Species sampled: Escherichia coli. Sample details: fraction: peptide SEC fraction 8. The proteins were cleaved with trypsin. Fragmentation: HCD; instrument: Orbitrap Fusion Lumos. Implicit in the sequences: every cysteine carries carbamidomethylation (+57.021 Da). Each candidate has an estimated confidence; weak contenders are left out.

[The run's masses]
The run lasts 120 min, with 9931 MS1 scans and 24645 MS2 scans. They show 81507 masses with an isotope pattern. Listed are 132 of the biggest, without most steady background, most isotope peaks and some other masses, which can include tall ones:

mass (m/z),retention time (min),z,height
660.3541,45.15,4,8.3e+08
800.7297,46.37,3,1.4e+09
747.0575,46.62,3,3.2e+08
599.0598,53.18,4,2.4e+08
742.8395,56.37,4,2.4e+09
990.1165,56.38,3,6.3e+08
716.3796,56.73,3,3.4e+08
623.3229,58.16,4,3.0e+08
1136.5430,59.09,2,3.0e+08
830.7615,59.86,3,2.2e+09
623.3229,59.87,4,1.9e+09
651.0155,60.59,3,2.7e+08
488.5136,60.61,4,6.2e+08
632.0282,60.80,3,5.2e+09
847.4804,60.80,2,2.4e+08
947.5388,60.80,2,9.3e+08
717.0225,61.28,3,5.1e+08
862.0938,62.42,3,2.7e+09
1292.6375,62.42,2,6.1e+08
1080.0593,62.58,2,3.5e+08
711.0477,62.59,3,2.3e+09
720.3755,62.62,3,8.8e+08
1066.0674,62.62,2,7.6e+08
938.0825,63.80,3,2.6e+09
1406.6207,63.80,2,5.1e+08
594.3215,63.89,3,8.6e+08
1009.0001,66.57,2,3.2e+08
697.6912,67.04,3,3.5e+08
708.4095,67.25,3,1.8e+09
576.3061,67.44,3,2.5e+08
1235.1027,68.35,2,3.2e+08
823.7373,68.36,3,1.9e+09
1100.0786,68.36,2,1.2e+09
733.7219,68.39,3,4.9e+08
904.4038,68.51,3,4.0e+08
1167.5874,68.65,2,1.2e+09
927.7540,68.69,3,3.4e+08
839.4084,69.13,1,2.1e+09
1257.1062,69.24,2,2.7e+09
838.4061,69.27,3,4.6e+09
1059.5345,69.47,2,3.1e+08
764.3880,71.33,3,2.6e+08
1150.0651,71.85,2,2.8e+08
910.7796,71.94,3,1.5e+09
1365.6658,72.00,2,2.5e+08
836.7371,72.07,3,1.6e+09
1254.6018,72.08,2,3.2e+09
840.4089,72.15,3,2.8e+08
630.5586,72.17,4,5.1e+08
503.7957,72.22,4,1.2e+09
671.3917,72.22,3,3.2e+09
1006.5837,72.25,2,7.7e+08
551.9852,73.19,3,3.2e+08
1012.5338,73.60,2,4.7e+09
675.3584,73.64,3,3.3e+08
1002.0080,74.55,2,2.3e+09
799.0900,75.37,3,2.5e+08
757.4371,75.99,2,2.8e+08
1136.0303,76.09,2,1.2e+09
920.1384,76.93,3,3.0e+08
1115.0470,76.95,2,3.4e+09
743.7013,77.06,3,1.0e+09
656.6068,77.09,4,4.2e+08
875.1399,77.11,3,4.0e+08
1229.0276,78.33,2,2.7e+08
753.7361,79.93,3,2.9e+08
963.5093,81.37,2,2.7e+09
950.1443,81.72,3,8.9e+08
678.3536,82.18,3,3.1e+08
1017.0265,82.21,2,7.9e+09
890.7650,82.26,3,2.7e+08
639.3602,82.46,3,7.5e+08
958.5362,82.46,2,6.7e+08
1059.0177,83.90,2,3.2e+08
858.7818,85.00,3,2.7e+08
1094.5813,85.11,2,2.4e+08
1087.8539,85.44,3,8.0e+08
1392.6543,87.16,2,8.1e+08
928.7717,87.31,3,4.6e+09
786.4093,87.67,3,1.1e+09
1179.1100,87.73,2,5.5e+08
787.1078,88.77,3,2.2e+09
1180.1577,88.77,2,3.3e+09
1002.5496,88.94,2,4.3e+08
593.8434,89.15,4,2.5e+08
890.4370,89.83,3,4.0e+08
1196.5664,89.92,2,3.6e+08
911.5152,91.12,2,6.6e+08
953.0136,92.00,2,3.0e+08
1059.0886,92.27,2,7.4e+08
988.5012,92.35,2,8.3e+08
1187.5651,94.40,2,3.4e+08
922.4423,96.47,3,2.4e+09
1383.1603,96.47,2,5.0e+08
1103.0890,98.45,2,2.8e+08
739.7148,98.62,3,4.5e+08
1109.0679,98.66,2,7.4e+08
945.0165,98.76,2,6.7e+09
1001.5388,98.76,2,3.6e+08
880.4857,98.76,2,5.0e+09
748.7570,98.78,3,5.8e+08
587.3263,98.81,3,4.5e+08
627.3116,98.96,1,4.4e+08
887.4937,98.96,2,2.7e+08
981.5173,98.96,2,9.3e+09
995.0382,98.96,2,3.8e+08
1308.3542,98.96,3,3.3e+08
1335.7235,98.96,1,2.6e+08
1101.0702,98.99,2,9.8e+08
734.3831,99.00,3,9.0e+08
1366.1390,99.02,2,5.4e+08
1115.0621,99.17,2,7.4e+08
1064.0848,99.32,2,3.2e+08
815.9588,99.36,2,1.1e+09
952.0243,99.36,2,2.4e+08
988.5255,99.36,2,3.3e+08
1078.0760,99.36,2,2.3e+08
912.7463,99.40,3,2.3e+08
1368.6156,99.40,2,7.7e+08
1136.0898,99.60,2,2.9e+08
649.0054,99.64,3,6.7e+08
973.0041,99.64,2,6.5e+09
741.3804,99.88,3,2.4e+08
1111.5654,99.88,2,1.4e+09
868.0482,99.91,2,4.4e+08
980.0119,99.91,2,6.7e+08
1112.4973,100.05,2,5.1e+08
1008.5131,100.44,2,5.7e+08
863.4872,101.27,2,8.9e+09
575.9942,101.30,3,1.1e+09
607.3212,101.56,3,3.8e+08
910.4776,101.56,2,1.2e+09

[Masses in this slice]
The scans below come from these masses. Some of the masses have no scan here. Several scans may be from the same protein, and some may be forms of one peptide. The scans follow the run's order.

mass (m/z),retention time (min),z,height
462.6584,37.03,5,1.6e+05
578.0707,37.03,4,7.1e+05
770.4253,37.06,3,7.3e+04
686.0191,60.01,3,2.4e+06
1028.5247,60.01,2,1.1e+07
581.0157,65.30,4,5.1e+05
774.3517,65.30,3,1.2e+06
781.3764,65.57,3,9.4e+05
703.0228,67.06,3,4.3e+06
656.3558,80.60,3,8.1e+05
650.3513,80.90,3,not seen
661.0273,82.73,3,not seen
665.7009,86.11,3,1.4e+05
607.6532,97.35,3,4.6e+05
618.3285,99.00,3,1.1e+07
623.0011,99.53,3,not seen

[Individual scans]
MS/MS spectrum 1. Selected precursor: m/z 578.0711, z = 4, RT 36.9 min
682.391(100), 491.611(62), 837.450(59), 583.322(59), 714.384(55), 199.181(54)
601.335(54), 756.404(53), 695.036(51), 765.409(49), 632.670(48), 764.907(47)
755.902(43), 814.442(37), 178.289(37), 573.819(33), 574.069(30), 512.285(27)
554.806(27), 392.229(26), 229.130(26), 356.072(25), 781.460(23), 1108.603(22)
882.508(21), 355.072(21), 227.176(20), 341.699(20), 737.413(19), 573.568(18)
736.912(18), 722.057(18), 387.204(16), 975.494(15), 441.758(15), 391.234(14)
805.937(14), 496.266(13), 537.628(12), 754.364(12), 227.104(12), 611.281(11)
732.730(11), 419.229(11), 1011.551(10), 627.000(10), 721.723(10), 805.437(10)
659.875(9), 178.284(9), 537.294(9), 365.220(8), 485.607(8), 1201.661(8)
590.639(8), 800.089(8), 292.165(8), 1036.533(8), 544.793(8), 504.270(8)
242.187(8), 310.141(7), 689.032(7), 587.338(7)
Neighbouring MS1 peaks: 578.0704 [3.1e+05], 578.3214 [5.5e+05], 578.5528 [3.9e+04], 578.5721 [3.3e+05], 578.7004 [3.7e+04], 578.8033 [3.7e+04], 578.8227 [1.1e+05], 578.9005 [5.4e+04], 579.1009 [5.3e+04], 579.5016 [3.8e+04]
Peak identities:
- y4+, 512.285
- y5+, 583.322
- y5++, 292.165
- y6+, 682.391
- y6++, 341.699
- y7+, 781.460
- y7++, 391.234
- y8+, 882.508
- y8++, 441.758
- y9+, 1011.551
- y10+, 1108.603
- y10++, 554.806
- y12++, 659.875
- y14++, 736.912
- y14+++, 491.611
- y15++, 805.437
- y15+++, 537.294
- y19+++, 695.036
- y20+++, 732.730
- b2+, 227.176
- b7+, 837.450
- b7++, 419.229
- b9++, 496.266
- b10++, 544.793
- b11+, 1201.661
- b11++, 601.335
- b13++, 714.384
- b14++, 764.907
- b15++, 814.442
- b20+++, 721.723
- b14-H2O++, 755.902
- a2+, 199.181
- prec-H2O++++, 573.568
- prec-NH3++++, 573.819
- int PE, 227.104
- int PGPL, 365.220
- y15+++ 13C, 537.628
- prec-NH3++++ 13C, 574.069
- b20+++ 13C, 722.057
- y14++ 13C, 737.413
- b14-H2O++ 13C, 756.404
- b14++ 13C, 765.409
- y15++ 13C, 805.937
ID: LIDKTEHPGPLPETVVAHLDK - secure
From: S-adenosylmethionine decarboxylase proenzyme (speD, P0A7F7)

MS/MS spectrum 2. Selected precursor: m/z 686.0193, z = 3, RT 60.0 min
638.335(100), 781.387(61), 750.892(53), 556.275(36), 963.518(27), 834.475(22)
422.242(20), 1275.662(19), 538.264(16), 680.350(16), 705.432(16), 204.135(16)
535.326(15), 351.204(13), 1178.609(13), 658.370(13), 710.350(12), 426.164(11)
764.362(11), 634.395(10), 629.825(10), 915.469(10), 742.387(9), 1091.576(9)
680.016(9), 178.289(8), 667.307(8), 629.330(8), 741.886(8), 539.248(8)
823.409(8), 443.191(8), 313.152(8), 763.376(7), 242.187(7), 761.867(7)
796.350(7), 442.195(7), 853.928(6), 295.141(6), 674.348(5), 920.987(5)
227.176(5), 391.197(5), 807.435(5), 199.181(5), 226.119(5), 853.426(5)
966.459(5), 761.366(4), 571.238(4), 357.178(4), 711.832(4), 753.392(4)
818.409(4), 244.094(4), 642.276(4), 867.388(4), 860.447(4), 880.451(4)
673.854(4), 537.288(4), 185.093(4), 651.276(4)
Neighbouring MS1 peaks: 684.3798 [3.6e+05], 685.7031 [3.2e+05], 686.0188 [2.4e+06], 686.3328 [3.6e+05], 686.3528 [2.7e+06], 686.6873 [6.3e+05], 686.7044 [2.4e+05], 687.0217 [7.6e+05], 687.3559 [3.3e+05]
Peak identities:
- y2+, 204.135
- y3+, 351.204
- y4+, 422.242
- y5+, 535.326
- y6+, 634.395
- y7+, 705.432
- y8+, 834.475
- y9+, 963.518
- y10+, 1091.576
- y11+, 1178.609
- y12+, 1275.662
- y12++, 638.335
- y13++, 673.854
- y15++, 750.892
- y16++, 807.435
- b4+, 443.191
- b5+, 556.275
- b7+, 710.350
- b8+, 781.387
- y10-H2O++, 537.288
- y12-H2O++, 629.330
- y12-NH3++, 629.825
- y15-H2O++, 741.886
- b4-NH3+, 426.164
- b5-H2O+, 538.264
- b5-NH3+, 539.248
- b8-H2O+, 763.376
- b8-NH3+, 764.362
- a8+, 753.392
- prec-H2O+++, 680.016
- prec-NH3+++, 680.350
- int PS, 185.093
- int PGA, 226.119
- int NE, 244.094
- int PSQ-H2O, 295.141
- int PSQ, 313.152
- int NEL, 357.178
- int PSQE, 442.195
- int PSQEE, 571.238
- int PSQEEA, 642.276
- y15-H2O++ 13C, 742.387
ID: QANELPGAPSQEEAVIAFGK - secure
From: DNA-binding dual transcriptional regulator OmpR (ompR, P0AA18)

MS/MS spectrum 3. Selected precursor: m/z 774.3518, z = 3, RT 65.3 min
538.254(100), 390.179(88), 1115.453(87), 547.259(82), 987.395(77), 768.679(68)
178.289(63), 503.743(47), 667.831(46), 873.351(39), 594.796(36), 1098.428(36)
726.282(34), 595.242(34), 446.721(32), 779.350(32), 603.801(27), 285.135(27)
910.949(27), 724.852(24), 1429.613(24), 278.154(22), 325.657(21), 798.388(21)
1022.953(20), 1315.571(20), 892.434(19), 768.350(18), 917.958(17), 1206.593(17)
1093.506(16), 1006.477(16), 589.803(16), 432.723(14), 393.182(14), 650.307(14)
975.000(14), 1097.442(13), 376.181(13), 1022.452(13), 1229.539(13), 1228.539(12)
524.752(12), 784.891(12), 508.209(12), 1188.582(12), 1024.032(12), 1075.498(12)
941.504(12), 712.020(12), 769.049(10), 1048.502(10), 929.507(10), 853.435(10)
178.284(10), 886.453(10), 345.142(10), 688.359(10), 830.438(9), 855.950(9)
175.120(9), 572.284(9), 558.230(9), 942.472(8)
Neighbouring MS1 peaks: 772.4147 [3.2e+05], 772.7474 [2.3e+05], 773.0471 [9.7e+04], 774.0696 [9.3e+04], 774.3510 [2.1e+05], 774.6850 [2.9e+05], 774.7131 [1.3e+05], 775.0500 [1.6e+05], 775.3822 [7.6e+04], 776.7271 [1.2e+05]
Peak identities:
- y2+, 278.154
- y3+, 393.182
- y4+, 508.209
- y5+, 595.242
- y6+, 726.282
- y7+, 873.351
- y8+, 987.395
- y9+, 1115.453
- y9++, 558.230
- y10+, 1228.539
- y11+, 1315.571
- y12+, 1429.613
- b2+, 285.135
- b5+, 650.307
- b5++, 325.657
- b6+, 779.350
- b6++, 390.179
- b7+, 892.434
- b7++, 446.721
- b8+, 1006.477
- b8++, 503.743
- b9+, 1093.506
- b9++, 547.259
- b10+, 1206.593
- b10++, 603.801
- b11++, 667.831
- b12++, 724.852
- b13++, 798.388
- b17++, 1022.452
- y9-H2O+, 1097.442
- y9-NH3+, 1098.428
- b9-H2O+, 1075.498
- b9-H2O++, 538.254
- b10-H2O+, 1188.582
- b10-H2O++, 594.796
- prec-H2O+++, 768.350
- prec-NH3+++, 768.679
- b17++ 13C, 1022.953
- y10+ 13C, 1229.539
ID: HFIDHEINSIQNFMSDDMK - secure
From: S-adenosylmethionine decarboxylase proenzyme (speD, P0A7F7)

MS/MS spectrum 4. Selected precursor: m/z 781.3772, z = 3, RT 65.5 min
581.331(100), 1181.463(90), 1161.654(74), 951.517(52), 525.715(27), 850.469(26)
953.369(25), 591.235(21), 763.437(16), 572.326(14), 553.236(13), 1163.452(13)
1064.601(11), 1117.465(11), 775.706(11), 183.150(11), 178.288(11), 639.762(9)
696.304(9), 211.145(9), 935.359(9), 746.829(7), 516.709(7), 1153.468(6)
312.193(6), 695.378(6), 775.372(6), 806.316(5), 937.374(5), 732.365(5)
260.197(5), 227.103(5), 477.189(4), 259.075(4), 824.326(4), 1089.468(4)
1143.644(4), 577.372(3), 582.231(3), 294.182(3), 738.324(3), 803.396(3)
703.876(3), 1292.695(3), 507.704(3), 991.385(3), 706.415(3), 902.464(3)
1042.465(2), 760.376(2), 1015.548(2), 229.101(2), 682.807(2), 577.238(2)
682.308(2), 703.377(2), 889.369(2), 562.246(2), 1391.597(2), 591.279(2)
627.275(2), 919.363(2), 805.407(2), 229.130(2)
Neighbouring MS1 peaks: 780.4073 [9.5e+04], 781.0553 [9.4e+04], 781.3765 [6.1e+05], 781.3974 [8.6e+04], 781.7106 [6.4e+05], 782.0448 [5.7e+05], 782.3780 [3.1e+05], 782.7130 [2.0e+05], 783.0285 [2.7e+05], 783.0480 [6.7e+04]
Peak identities:
- y2+, 260.197
- y5+, 577.372
- y6+, 706.415
- y7+, 763.437
- y8+, 850.469
- y9+, 951.517
- y10+, 1064.601
- y11+, 1161.654
- y11++, 581.331
- y12+, 1292.695
- y13++, 695.378
- b6+, 824.326
- b7+, 953.369
- b7++, 477.189
- b8++, 525.715
- b9+, 1181.463
- b9++, 591.235
- b10++, 639.762
- b11+, 1391.597
- b11++, 696.304
- b12++, 746.829
- y11-H2O+, 1143.644
- y11-H2O++, 572.326
- b2-H2O+, 259.075
- b4-H2O+, 562.246
- b6-H2O+, 806.316
- b7-CH4SO+, 889.369
- b7-H2O+, 935.359
- b8-H2O++, 516.709
- b9-CH4SO+, 1117.465
- b9-H2O+, 1163.452
- b9-H2O++, 582.231
- a9+, 1153.468
- prec-H2O+++, 775.372
- prec-NH3+++, 775.706
- int PL-CO, 183.150
- int PL, 211.145
- int EP, 227.103
- int PM, 229.101
- int PLT-H2O, 294.182
- int PLT, 312.193
ID: EM(ox)FREDEPMPLTSGEFAVLK - secure
From: DNA-binding dual transcriptional regulator OmpR (ompR, P0AA18)

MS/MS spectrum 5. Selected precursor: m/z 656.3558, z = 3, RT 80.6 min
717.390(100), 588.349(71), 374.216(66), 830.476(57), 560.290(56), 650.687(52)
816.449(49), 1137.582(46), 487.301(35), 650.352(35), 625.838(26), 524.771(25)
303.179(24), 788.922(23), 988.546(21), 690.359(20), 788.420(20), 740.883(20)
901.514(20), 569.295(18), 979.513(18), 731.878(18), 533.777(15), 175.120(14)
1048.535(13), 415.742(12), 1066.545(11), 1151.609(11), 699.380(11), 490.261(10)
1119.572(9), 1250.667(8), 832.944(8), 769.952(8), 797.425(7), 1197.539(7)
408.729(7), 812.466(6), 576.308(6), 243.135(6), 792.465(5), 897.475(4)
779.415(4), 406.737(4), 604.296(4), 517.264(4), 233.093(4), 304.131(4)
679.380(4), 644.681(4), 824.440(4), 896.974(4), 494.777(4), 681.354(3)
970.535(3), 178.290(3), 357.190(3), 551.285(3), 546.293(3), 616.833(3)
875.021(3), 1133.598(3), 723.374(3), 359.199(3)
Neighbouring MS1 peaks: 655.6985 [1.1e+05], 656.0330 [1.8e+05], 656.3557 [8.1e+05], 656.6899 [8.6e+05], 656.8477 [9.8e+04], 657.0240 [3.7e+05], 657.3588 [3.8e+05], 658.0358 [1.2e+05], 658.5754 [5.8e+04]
Peak identities:
- y1+, 175.120
- y2+, 303.179
- y3+, 374.216
- y4+, 487.301
- y5+, 588.349
- y7+, 830.476
- y7++, 415.742
- y8+, 901.514
- y9+, 988.546
- y9++, 494.777
- y10+, 1151.609
- y10++, 576.308
- b5+, 517.264
- b6+, 604.296
- b8+, 816.449
- b8++, 408.729
- b9+, 979.513
- b9++, 490.261
- b10+, 1066.545
- b10++, 533.777
- b11+, 1137.582
- b11++, 569.295
- b12+, 1250.667
- b12++, 625.838
- b13++, 690.359
- b14++, 740.883
- b15++, 797.425
- b16++, 832.944
- b17++, 896.974
- y3-NH3+, 357.190
- y7-H2O+, 812.466
- y7-H2O++, 406.737
- y9-H2O+, 970.535
- y10-H2O+, 1133.598
- b10-H2O+, 1048.535
- b10-H2O++, 524.771
- b11-H2O+, 1119.572
- b11-H2O++, 560.290
- b12-H2O++, 616.833
- b13-H2O++, 681.354
- b14-H2O++, 731.878
- b15-H2O++, 788.420
- prec-H2O+++, 650.352
- prec-NH3+++, 650.687
- int LE, 243.135
- b15-H2O++ 13C, 788.922
- b17++ 13C, 897.475
ID: KSTAESIVYSALETLAQR - secure
From: Small ribosomal subunit protein uS7 (rpsG, P02359)

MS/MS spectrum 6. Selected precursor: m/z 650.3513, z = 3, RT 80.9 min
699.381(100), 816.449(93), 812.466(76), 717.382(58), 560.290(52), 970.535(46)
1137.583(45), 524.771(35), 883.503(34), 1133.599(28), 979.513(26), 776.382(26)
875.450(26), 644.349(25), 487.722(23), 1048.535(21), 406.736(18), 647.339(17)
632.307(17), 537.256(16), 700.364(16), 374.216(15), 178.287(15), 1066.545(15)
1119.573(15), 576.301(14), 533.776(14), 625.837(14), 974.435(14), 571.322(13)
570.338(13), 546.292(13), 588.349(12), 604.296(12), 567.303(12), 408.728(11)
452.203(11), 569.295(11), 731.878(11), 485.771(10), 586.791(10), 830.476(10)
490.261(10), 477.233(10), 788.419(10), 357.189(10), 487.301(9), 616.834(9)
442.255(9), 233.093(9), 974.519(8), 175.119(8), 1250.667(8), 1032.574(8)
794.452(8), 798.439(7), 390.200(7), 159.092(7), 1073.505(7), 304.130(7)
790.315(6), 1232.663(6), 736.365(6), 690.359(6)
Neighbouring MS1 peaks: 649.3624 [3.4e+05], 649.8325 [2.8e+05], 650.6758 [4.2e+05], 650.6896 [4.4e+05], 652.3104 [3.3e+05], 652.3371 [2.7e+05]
Peak identities:
- y1+, 175.119
- y3+, 374.216
- y4+, 487.301
- y5+, 570.338
- y6+, 699.381
- y7+, 812.466
- y7++, 406.736
- y8+, 883.503
- y8++, 442.255
- y9+, 970.535
- y9++, 485.771
- y10+, 1133.599
- y10++, 567.303
- y11+, 1232.663
- y11++, 616.834
- b6+, 604.296
- b7+, 717.382
- b8+, 816.449
- b8++, 408.728
- b9+, 979.513
- b9++, 490.261
- b10+, 1066.545
- b10++, 533.776
- b11+, 1137.583
- b11++, 569.295
- b12+, 1250.667
- b12++, 625.837
- b13++, 690.359
- b14++, 731.878
- b15++, 788.419
- y3-NH3+, 357.189
- y7-H2O+, 794.452
- b8-H2O+, 798.439
- b10-H2O+, 1048.535
- b10-H2O++, 524.771
- b11-H2O+, 1119.573
- b11-H2O++, 560.290
- a6+, 576.301
- prec-H2O+++, 644.349
ID: KSTAESIVYSALET(-h2o)LAQR - uncertain; KSTAESIVYSALE(-h2o)TLAQR - uncertain
From: Small ribosomal subunit protein uS7 (rpsG, P02359)

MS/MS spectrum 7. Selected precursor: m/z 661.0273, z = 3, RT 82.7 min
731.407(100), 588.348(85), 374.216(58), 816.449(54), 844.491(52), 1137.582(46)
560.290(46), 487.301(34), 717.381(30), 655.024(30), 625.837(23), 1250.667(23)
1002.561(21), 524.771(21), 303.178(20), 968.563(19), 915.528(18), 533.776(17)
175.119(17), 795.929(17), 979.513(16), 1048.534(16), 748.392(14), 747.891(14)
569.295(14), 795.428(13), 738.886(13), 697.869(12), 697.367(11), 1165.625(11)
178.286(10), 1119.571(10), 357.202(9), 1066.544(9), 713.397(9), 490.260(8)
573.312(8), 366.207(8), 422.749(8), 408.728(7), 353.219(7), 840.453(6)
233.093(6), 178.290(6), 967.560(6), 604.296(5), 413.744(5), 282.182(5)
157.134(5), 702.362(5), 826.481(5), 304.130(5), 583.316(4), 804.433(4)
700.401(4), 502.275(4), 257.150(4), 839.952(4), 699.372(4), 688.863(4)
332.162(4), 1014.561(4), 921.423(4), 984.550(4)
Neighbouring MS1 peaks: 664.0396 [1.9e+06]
Compared with scan 5, this peptide measures about 14.01 Da heavier. Recurring here: scan 5's b11++, b12+, b12++, y1+, y2+, y3+, y4+ and y5+. Moved by the same mass, divided by the ion's charge: that scan's b13++ to 697.367, b14++ to 747.891, b15++ to 804.433, b16++ to 839.952, y7+ to 844.491.
Peak identities:
- y1+, 175.119
- y2+, 303.178
- y3+, 374.216
- y4+, 487.301
- y5+, 588.348
- y6+, 731.407
- y6++, 366.207
- y7+, 844.491
- y7++, 422.749
- y8+, 915.528
- y9+, 1002.561
- y10+, 1165.625
- y10++, 583.316
- b6+, 604.296
- b7+, 717.381
- b8+, 816.449
- b8++, 408.728
- b9+, 979.513
- b9++, 490.260
- b10+, 1066.544
- b10++, 533.776
- b11+, 1137.582
- b11++, 569.295
- b12+, 1250.667
- b12++, 625.837
- b13++, 697.367
- b14++, 747.891
- b15++, 804.433
- b16++, 839.952
- y6-H2O+, 713.397
- y6-H2O++, 357.202
- y7-H2O+, 826.481
- y7-H2O++, 413.744
- y9-H2O+, 984.550
- b7-H2O+, 699.372
- b10-H2O+, 1048.534
- b10-H2O++, 524.771
- b11-H2O+, 1119.571
- b11-H2O++, 560.290
- b14-H2O++, 738.886
- b15-H2O++, 795.428
- prec-H2O+++, 655.024
- int LE(me), 257.150
- b13++ 13C, 697.869
- b14++ 13C, 748.392
- b15-H2O++ 13C, 795.929
- b16++ 13C, 840.453
ID: KSTAESIVYSALE(me)TLAQR - probable
From: Small ribosomal subunit protein uS7 (rpsG, P02359)

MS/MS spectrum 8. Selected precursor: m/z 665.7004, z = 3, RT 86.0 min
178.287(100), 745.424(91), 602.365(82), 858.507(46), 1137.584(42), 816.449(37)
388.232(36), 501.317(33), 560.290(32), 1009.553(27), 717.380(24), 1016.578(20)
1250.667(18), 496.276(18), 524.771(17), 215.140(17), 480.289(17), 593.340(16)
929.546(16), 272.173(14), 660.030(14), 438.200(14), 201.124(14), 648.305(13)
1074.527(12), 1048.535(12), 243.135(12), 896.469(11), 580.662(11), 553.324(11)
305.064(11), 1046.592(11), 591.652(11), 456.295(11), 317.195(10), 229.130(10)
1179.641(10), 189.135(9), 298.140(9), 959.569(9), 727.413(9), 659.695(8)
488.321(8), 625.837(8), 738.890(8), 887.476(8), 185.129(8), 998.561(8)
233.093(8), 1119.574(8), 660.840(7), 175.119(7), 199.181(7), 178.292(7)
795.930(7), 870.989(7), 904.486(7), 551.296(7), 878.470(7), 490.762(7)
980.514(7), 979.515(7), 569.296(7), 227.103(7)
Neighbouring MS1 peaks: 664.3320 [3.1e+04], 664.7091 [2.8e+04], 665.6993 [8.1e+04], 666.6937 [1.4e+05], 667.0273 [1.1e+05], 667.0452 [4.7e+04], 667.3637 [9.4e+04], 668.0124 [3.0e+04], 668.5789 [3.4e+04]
Relative to scan 7, the neutral mass is about 14.02 Da heavier. Shared peaks include that scan's b7+, b8+, b9+, b11+, b11++, b12+ and b12++. Shifted by that mass: that scan's y1+ to 189.135, y2+ to 317.195, y3+ to 388.232, y4+ to 501.317, y5+ to 602.365.
Peak identities:
- y1+, 189.135
- y2+, 317.195
- y3+, 388.232
- y4+, 501.317
- y5+, 602.365
- y6+, 745.424
- y7+, 858.507
- y8+, 929.546
- y9+, 1016.578
- y10+, 1179.641
- b7+, 717.380
- b8+, 816.449
- b9+, 979.515
- b11+, 1137.584
- b11++, 569.296
- b12+, 1250.667
- b12++, 625.837
- y6-H2O+, 727.413
- y9-H2O+, 998.561
- b10-H2O+, 1048.535
- b10-H2O++, 524.771
- b11-H2O+, 1119.574
- b11-H2O++, 560.290
- b14-H2O++, 738.890
- prec-H2O+++, 659.695
- prec-NH3+++, 660.030
- int AL, 185.129
- int SI, 201.124
- int TL, 215.140
- b9+ 13C, 980.514
ID: KSTAESIVYSALE(me)TLAQR(me) - probable
From: Small ribosomal subunit protein uS7 (rpsG, P02359)

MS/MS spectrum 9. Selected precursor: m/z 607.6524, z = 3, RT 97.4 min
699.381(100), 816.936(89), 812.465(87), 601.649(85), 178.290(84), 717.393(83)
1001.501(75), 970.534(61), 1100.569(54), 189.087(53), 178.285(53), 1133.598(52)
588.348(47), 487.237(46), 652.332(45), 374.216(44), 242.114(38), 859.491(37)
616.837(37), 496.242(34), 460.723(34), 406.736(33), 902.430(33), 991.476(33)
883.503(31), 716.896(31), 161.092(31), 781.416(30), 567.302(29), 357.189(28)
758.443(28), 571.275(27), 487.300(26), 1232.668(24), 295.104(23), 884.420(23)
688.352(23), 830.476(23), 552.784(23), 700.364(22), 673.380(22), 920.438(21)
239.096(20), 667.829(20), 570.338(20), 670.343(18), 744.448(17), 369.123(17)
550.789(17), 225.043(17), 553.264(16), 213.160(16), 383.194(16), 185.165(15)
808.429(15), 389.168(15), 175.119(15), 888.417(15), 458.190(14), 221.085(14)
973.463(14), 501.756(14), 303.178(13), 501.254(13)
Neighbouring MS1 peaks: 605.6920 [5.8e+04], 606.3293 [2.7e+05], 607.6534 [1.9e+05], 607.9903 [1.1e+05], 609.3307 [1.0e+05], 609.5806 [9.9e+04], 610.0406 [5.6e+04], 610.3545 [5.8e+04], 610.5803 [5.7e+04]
Peak identities: none made
ID: no peptide assigned

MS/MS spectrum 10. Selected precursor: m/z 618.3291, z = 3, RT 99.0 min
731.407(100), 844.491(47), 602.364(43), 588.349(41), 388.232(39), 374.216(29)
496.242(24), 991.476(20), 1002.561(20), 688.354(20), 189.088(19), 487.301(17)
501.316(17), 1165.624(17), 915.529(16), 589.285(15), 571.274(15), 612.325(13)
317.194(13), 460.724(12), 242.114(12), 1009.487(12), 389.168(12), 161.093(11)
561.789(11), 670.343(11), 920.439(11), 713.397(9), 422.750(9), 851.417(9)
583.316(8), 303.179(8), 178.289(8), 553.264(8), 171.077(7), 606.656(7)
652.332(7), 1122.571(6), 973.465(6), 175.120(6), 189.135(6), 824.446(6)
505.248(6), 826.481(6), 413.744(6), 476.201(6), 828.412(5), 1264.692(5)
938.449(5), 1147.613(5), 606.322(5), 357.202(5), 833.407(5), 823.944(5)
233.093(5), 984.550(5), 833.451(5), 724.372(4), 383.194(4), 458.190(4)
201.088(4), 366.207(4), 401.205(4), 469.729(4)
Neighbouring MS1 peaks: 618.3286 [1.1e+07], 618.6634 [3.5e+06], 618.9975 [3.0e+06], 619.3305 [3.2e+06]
Compared with scan 7, this peptide measures about 128.09 Da lighter. Recurring here: that scan's y6+, y6++, y7+, y7++, y8+, y9+, y10+ and y10++. Shifted by that mass: scan 7's b6+ to 476.201 (b5+ here), b7+ to 589.285 (b6+ here), b8+ to 688.354 (b7+ here), b9+ to 851.417 (b8+ here), b10+ to 938.449 (b9+ here).
Peak identities:
- y1+, 175.120
- y2+, 303.179
- y3+, 374.216
- y4+, 487.301
- y5+, 588.349
- y6+, 731.407
- y6++, 366.207
- y7+, 844.491
- y7++, 422.750
- y8+, 915.529
- y9+, 1002.561
- y10+, 1165.624
- y10++, 583.316
- y11+, 1264.692
- b2+, 189.088
- b4+, 389.168
- b5+, 476.201
- b6+, 589.285
- b7+, 688.354
- b8+, 851.417
- b9+, 938.449
- b10+, 1009.487
- b11+, 1122.571
- y6-H2O+, 713.397
- y6-H2O++, 357.202
- y7-H2O+, 826.481
- y7-H2O++, 413.744
- y9-H2O+, 984.550
- y10-H2O+, 1147.613
- y15-H2O++, 823.944
- b2-H2O+, 171.077
- b3-H2O+, 242.114
- b5-H2O+, 458.190
- b6-H2O+, 571.274
- b7-H2O+, 670.343
- b8-H2O+, 833.407
- b9-H2O+, 920.439
- b10-H2O+, 991.476
- a2+, 161.093
- prec-H2O+++, 612.325
- int AE, 201.088
- int AESI, 401.205
- y15-H2O++ 13C, 824.446
ID: STAESIVYSALE(me)TLAQR - favoured; STAESIVYSALETLAQR(me) - outside chance
From: Small ribosomal subunit protein uS7 (rpsG, P02359)

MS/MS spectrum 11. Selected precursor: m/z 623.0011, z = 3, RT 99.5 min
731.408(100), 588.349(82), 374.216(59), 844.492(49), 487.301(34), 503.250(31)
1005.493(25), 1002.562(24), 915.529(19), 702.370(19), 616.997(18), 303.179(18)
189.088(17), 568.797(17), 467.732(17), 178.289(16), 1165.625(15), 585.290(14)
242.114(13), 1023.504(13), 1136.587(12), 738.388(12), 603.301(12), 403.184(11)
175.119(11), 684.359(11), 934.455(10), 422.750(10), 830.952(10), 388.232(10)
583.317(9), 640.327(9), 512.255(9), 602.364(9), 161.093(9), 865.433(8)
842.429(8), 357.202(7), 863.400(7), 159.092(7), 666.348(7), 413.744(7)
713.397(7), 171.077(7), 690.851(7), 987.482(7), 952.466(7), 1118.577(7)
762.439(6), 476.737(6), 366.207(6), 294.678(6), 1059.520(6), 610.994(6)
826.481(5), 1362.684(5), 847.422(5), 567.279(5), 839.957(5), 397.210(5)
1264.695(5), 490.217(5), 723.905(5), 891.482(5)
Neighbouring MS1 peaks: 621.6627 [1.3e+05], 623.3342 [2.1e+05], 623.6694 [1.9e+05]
Relative to scan 7, this peptide measures about 114.08 Da lighter. Recurring here: scan 7's y6+, y6++, y7+, y7++, y8+, y9+, y10+ and y10++. Shifted by that mass: scan 7's b6+ to 490.217 (b5+ here), b7+ to 603.301 (b6+ here), b8+ to 702.370 (b7+ here), b9+ to 865.433 (b8+ here), b10+ to 952.466 (b9+ here).
Peak identities:
- y1+, 175.119
- y2+, 303.179
- y3+, 374.216
- y4+, 487.301
- y5+, 588.349
- y5++, 294.678
- y6+, 731.408
- y6++, 366.207
- y7+, 844.492
- y7++, 422.750
- y8+, 915.529
- y9+, 1002.562
- y10+, 1165.625
- y10++, 583.317
- y11+, 1264.695
- y15++, 839.957
- b2+, 189.088
- b4+, 403.184
- b5+, 490.217
- b6+, 603.301
- b7+, 702.370
- b8+, 865.433
- b9+, 952.466
- b10+, 1023.504
- b11+, 1136.587
- y6-H2O+, 713.397
- y6-H2O++, 357.202
- y7-H2O+, 826.481
- y7-H2O++, 413.744
- y13-H2O++, 723.905
- y15-H2O++, 830.952
- b2-H2O+, 171.077
- b3-H2O+, 242.114
- b6-H2O+, 585.290
- b7-H2O+, 684.359
- b8-H2O+, 847.422
- b9-H2O+, 934.455
- b10-H2O+, 1005.493
- b11-H2O+, 1118.577
- b13-H2O+, 1362.684
- a2+, 161.093
- prec-H2O+++, 616.997
ID: STAE(me)SIVYSALE(me)TLAQR - probable
From: Small ribosomal subunit protein uS7 (rpsG, P02359)

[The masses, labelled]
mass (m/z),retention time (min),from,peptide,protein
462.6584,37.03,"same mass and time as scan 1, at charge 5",LIDKTEHPGPLPETVVAHLDK,speD
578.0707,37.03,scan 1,LIDKTEHPGPLPETVVAHLDK,speD
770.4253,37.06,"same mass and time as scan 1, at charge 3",LIDKTEHPGPLPETVVAHLDK,speD
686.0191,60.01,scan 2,QANELPGAPSQEEAVIAFGK,ompR
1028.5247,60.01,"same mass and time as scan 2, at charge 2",QANELPGAPSQEEAVIAFGK,ompR
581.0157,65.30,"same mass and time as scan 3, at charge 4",HFIDHEINSIQNFMSDDMK,speD
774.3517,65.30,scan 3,HFIDHEINSIQNFMSDDMK,speD
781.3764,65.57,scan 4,EM(ox)FREDEPMPLTSGEFAVLK,ompR
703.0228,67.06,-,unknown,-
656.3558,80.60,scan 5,KSTAESIVYSALETLAQR,rpsG
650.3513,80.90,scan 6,KSTAESIVYSALET(-h2o)LAQR (site uncertain),rpsG
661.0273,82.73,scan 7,KSTAESIVYSALE(me)TLAQR,rpsG
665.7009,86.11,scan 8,KSTAESIVYSALE(me)TLAQR(me),rpsG
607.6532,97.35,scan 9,unknown,-
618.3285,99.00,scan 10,STAESIVYSALE(me)TLAQR (site uncertain),rpsG
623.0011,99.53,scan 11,STAE(me)SIVYSALE(me)TLAQR,rpsG

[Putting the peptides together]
- Scans 1 and 3: 2 peptides of S-adenosylmethionine decarboxylase proenzyme (speD, P0A7F7). These scans cover residues 91-111 and 179-197 of its 264 residues.
- Scans 2 and 4: 2 peptides of DNA-binding dual transcriptional regulator OmpR (ompR, P0AA18). These scans cover residues 123-142 and 151-170 of its 239 residues.
- Scans 5, 6, 7, 8, 10 and 11: 2 peptides of Small ribosomal subunit protein uS7 (rpsG, P02359). These scans cover residues 36-53 of its 179 residues.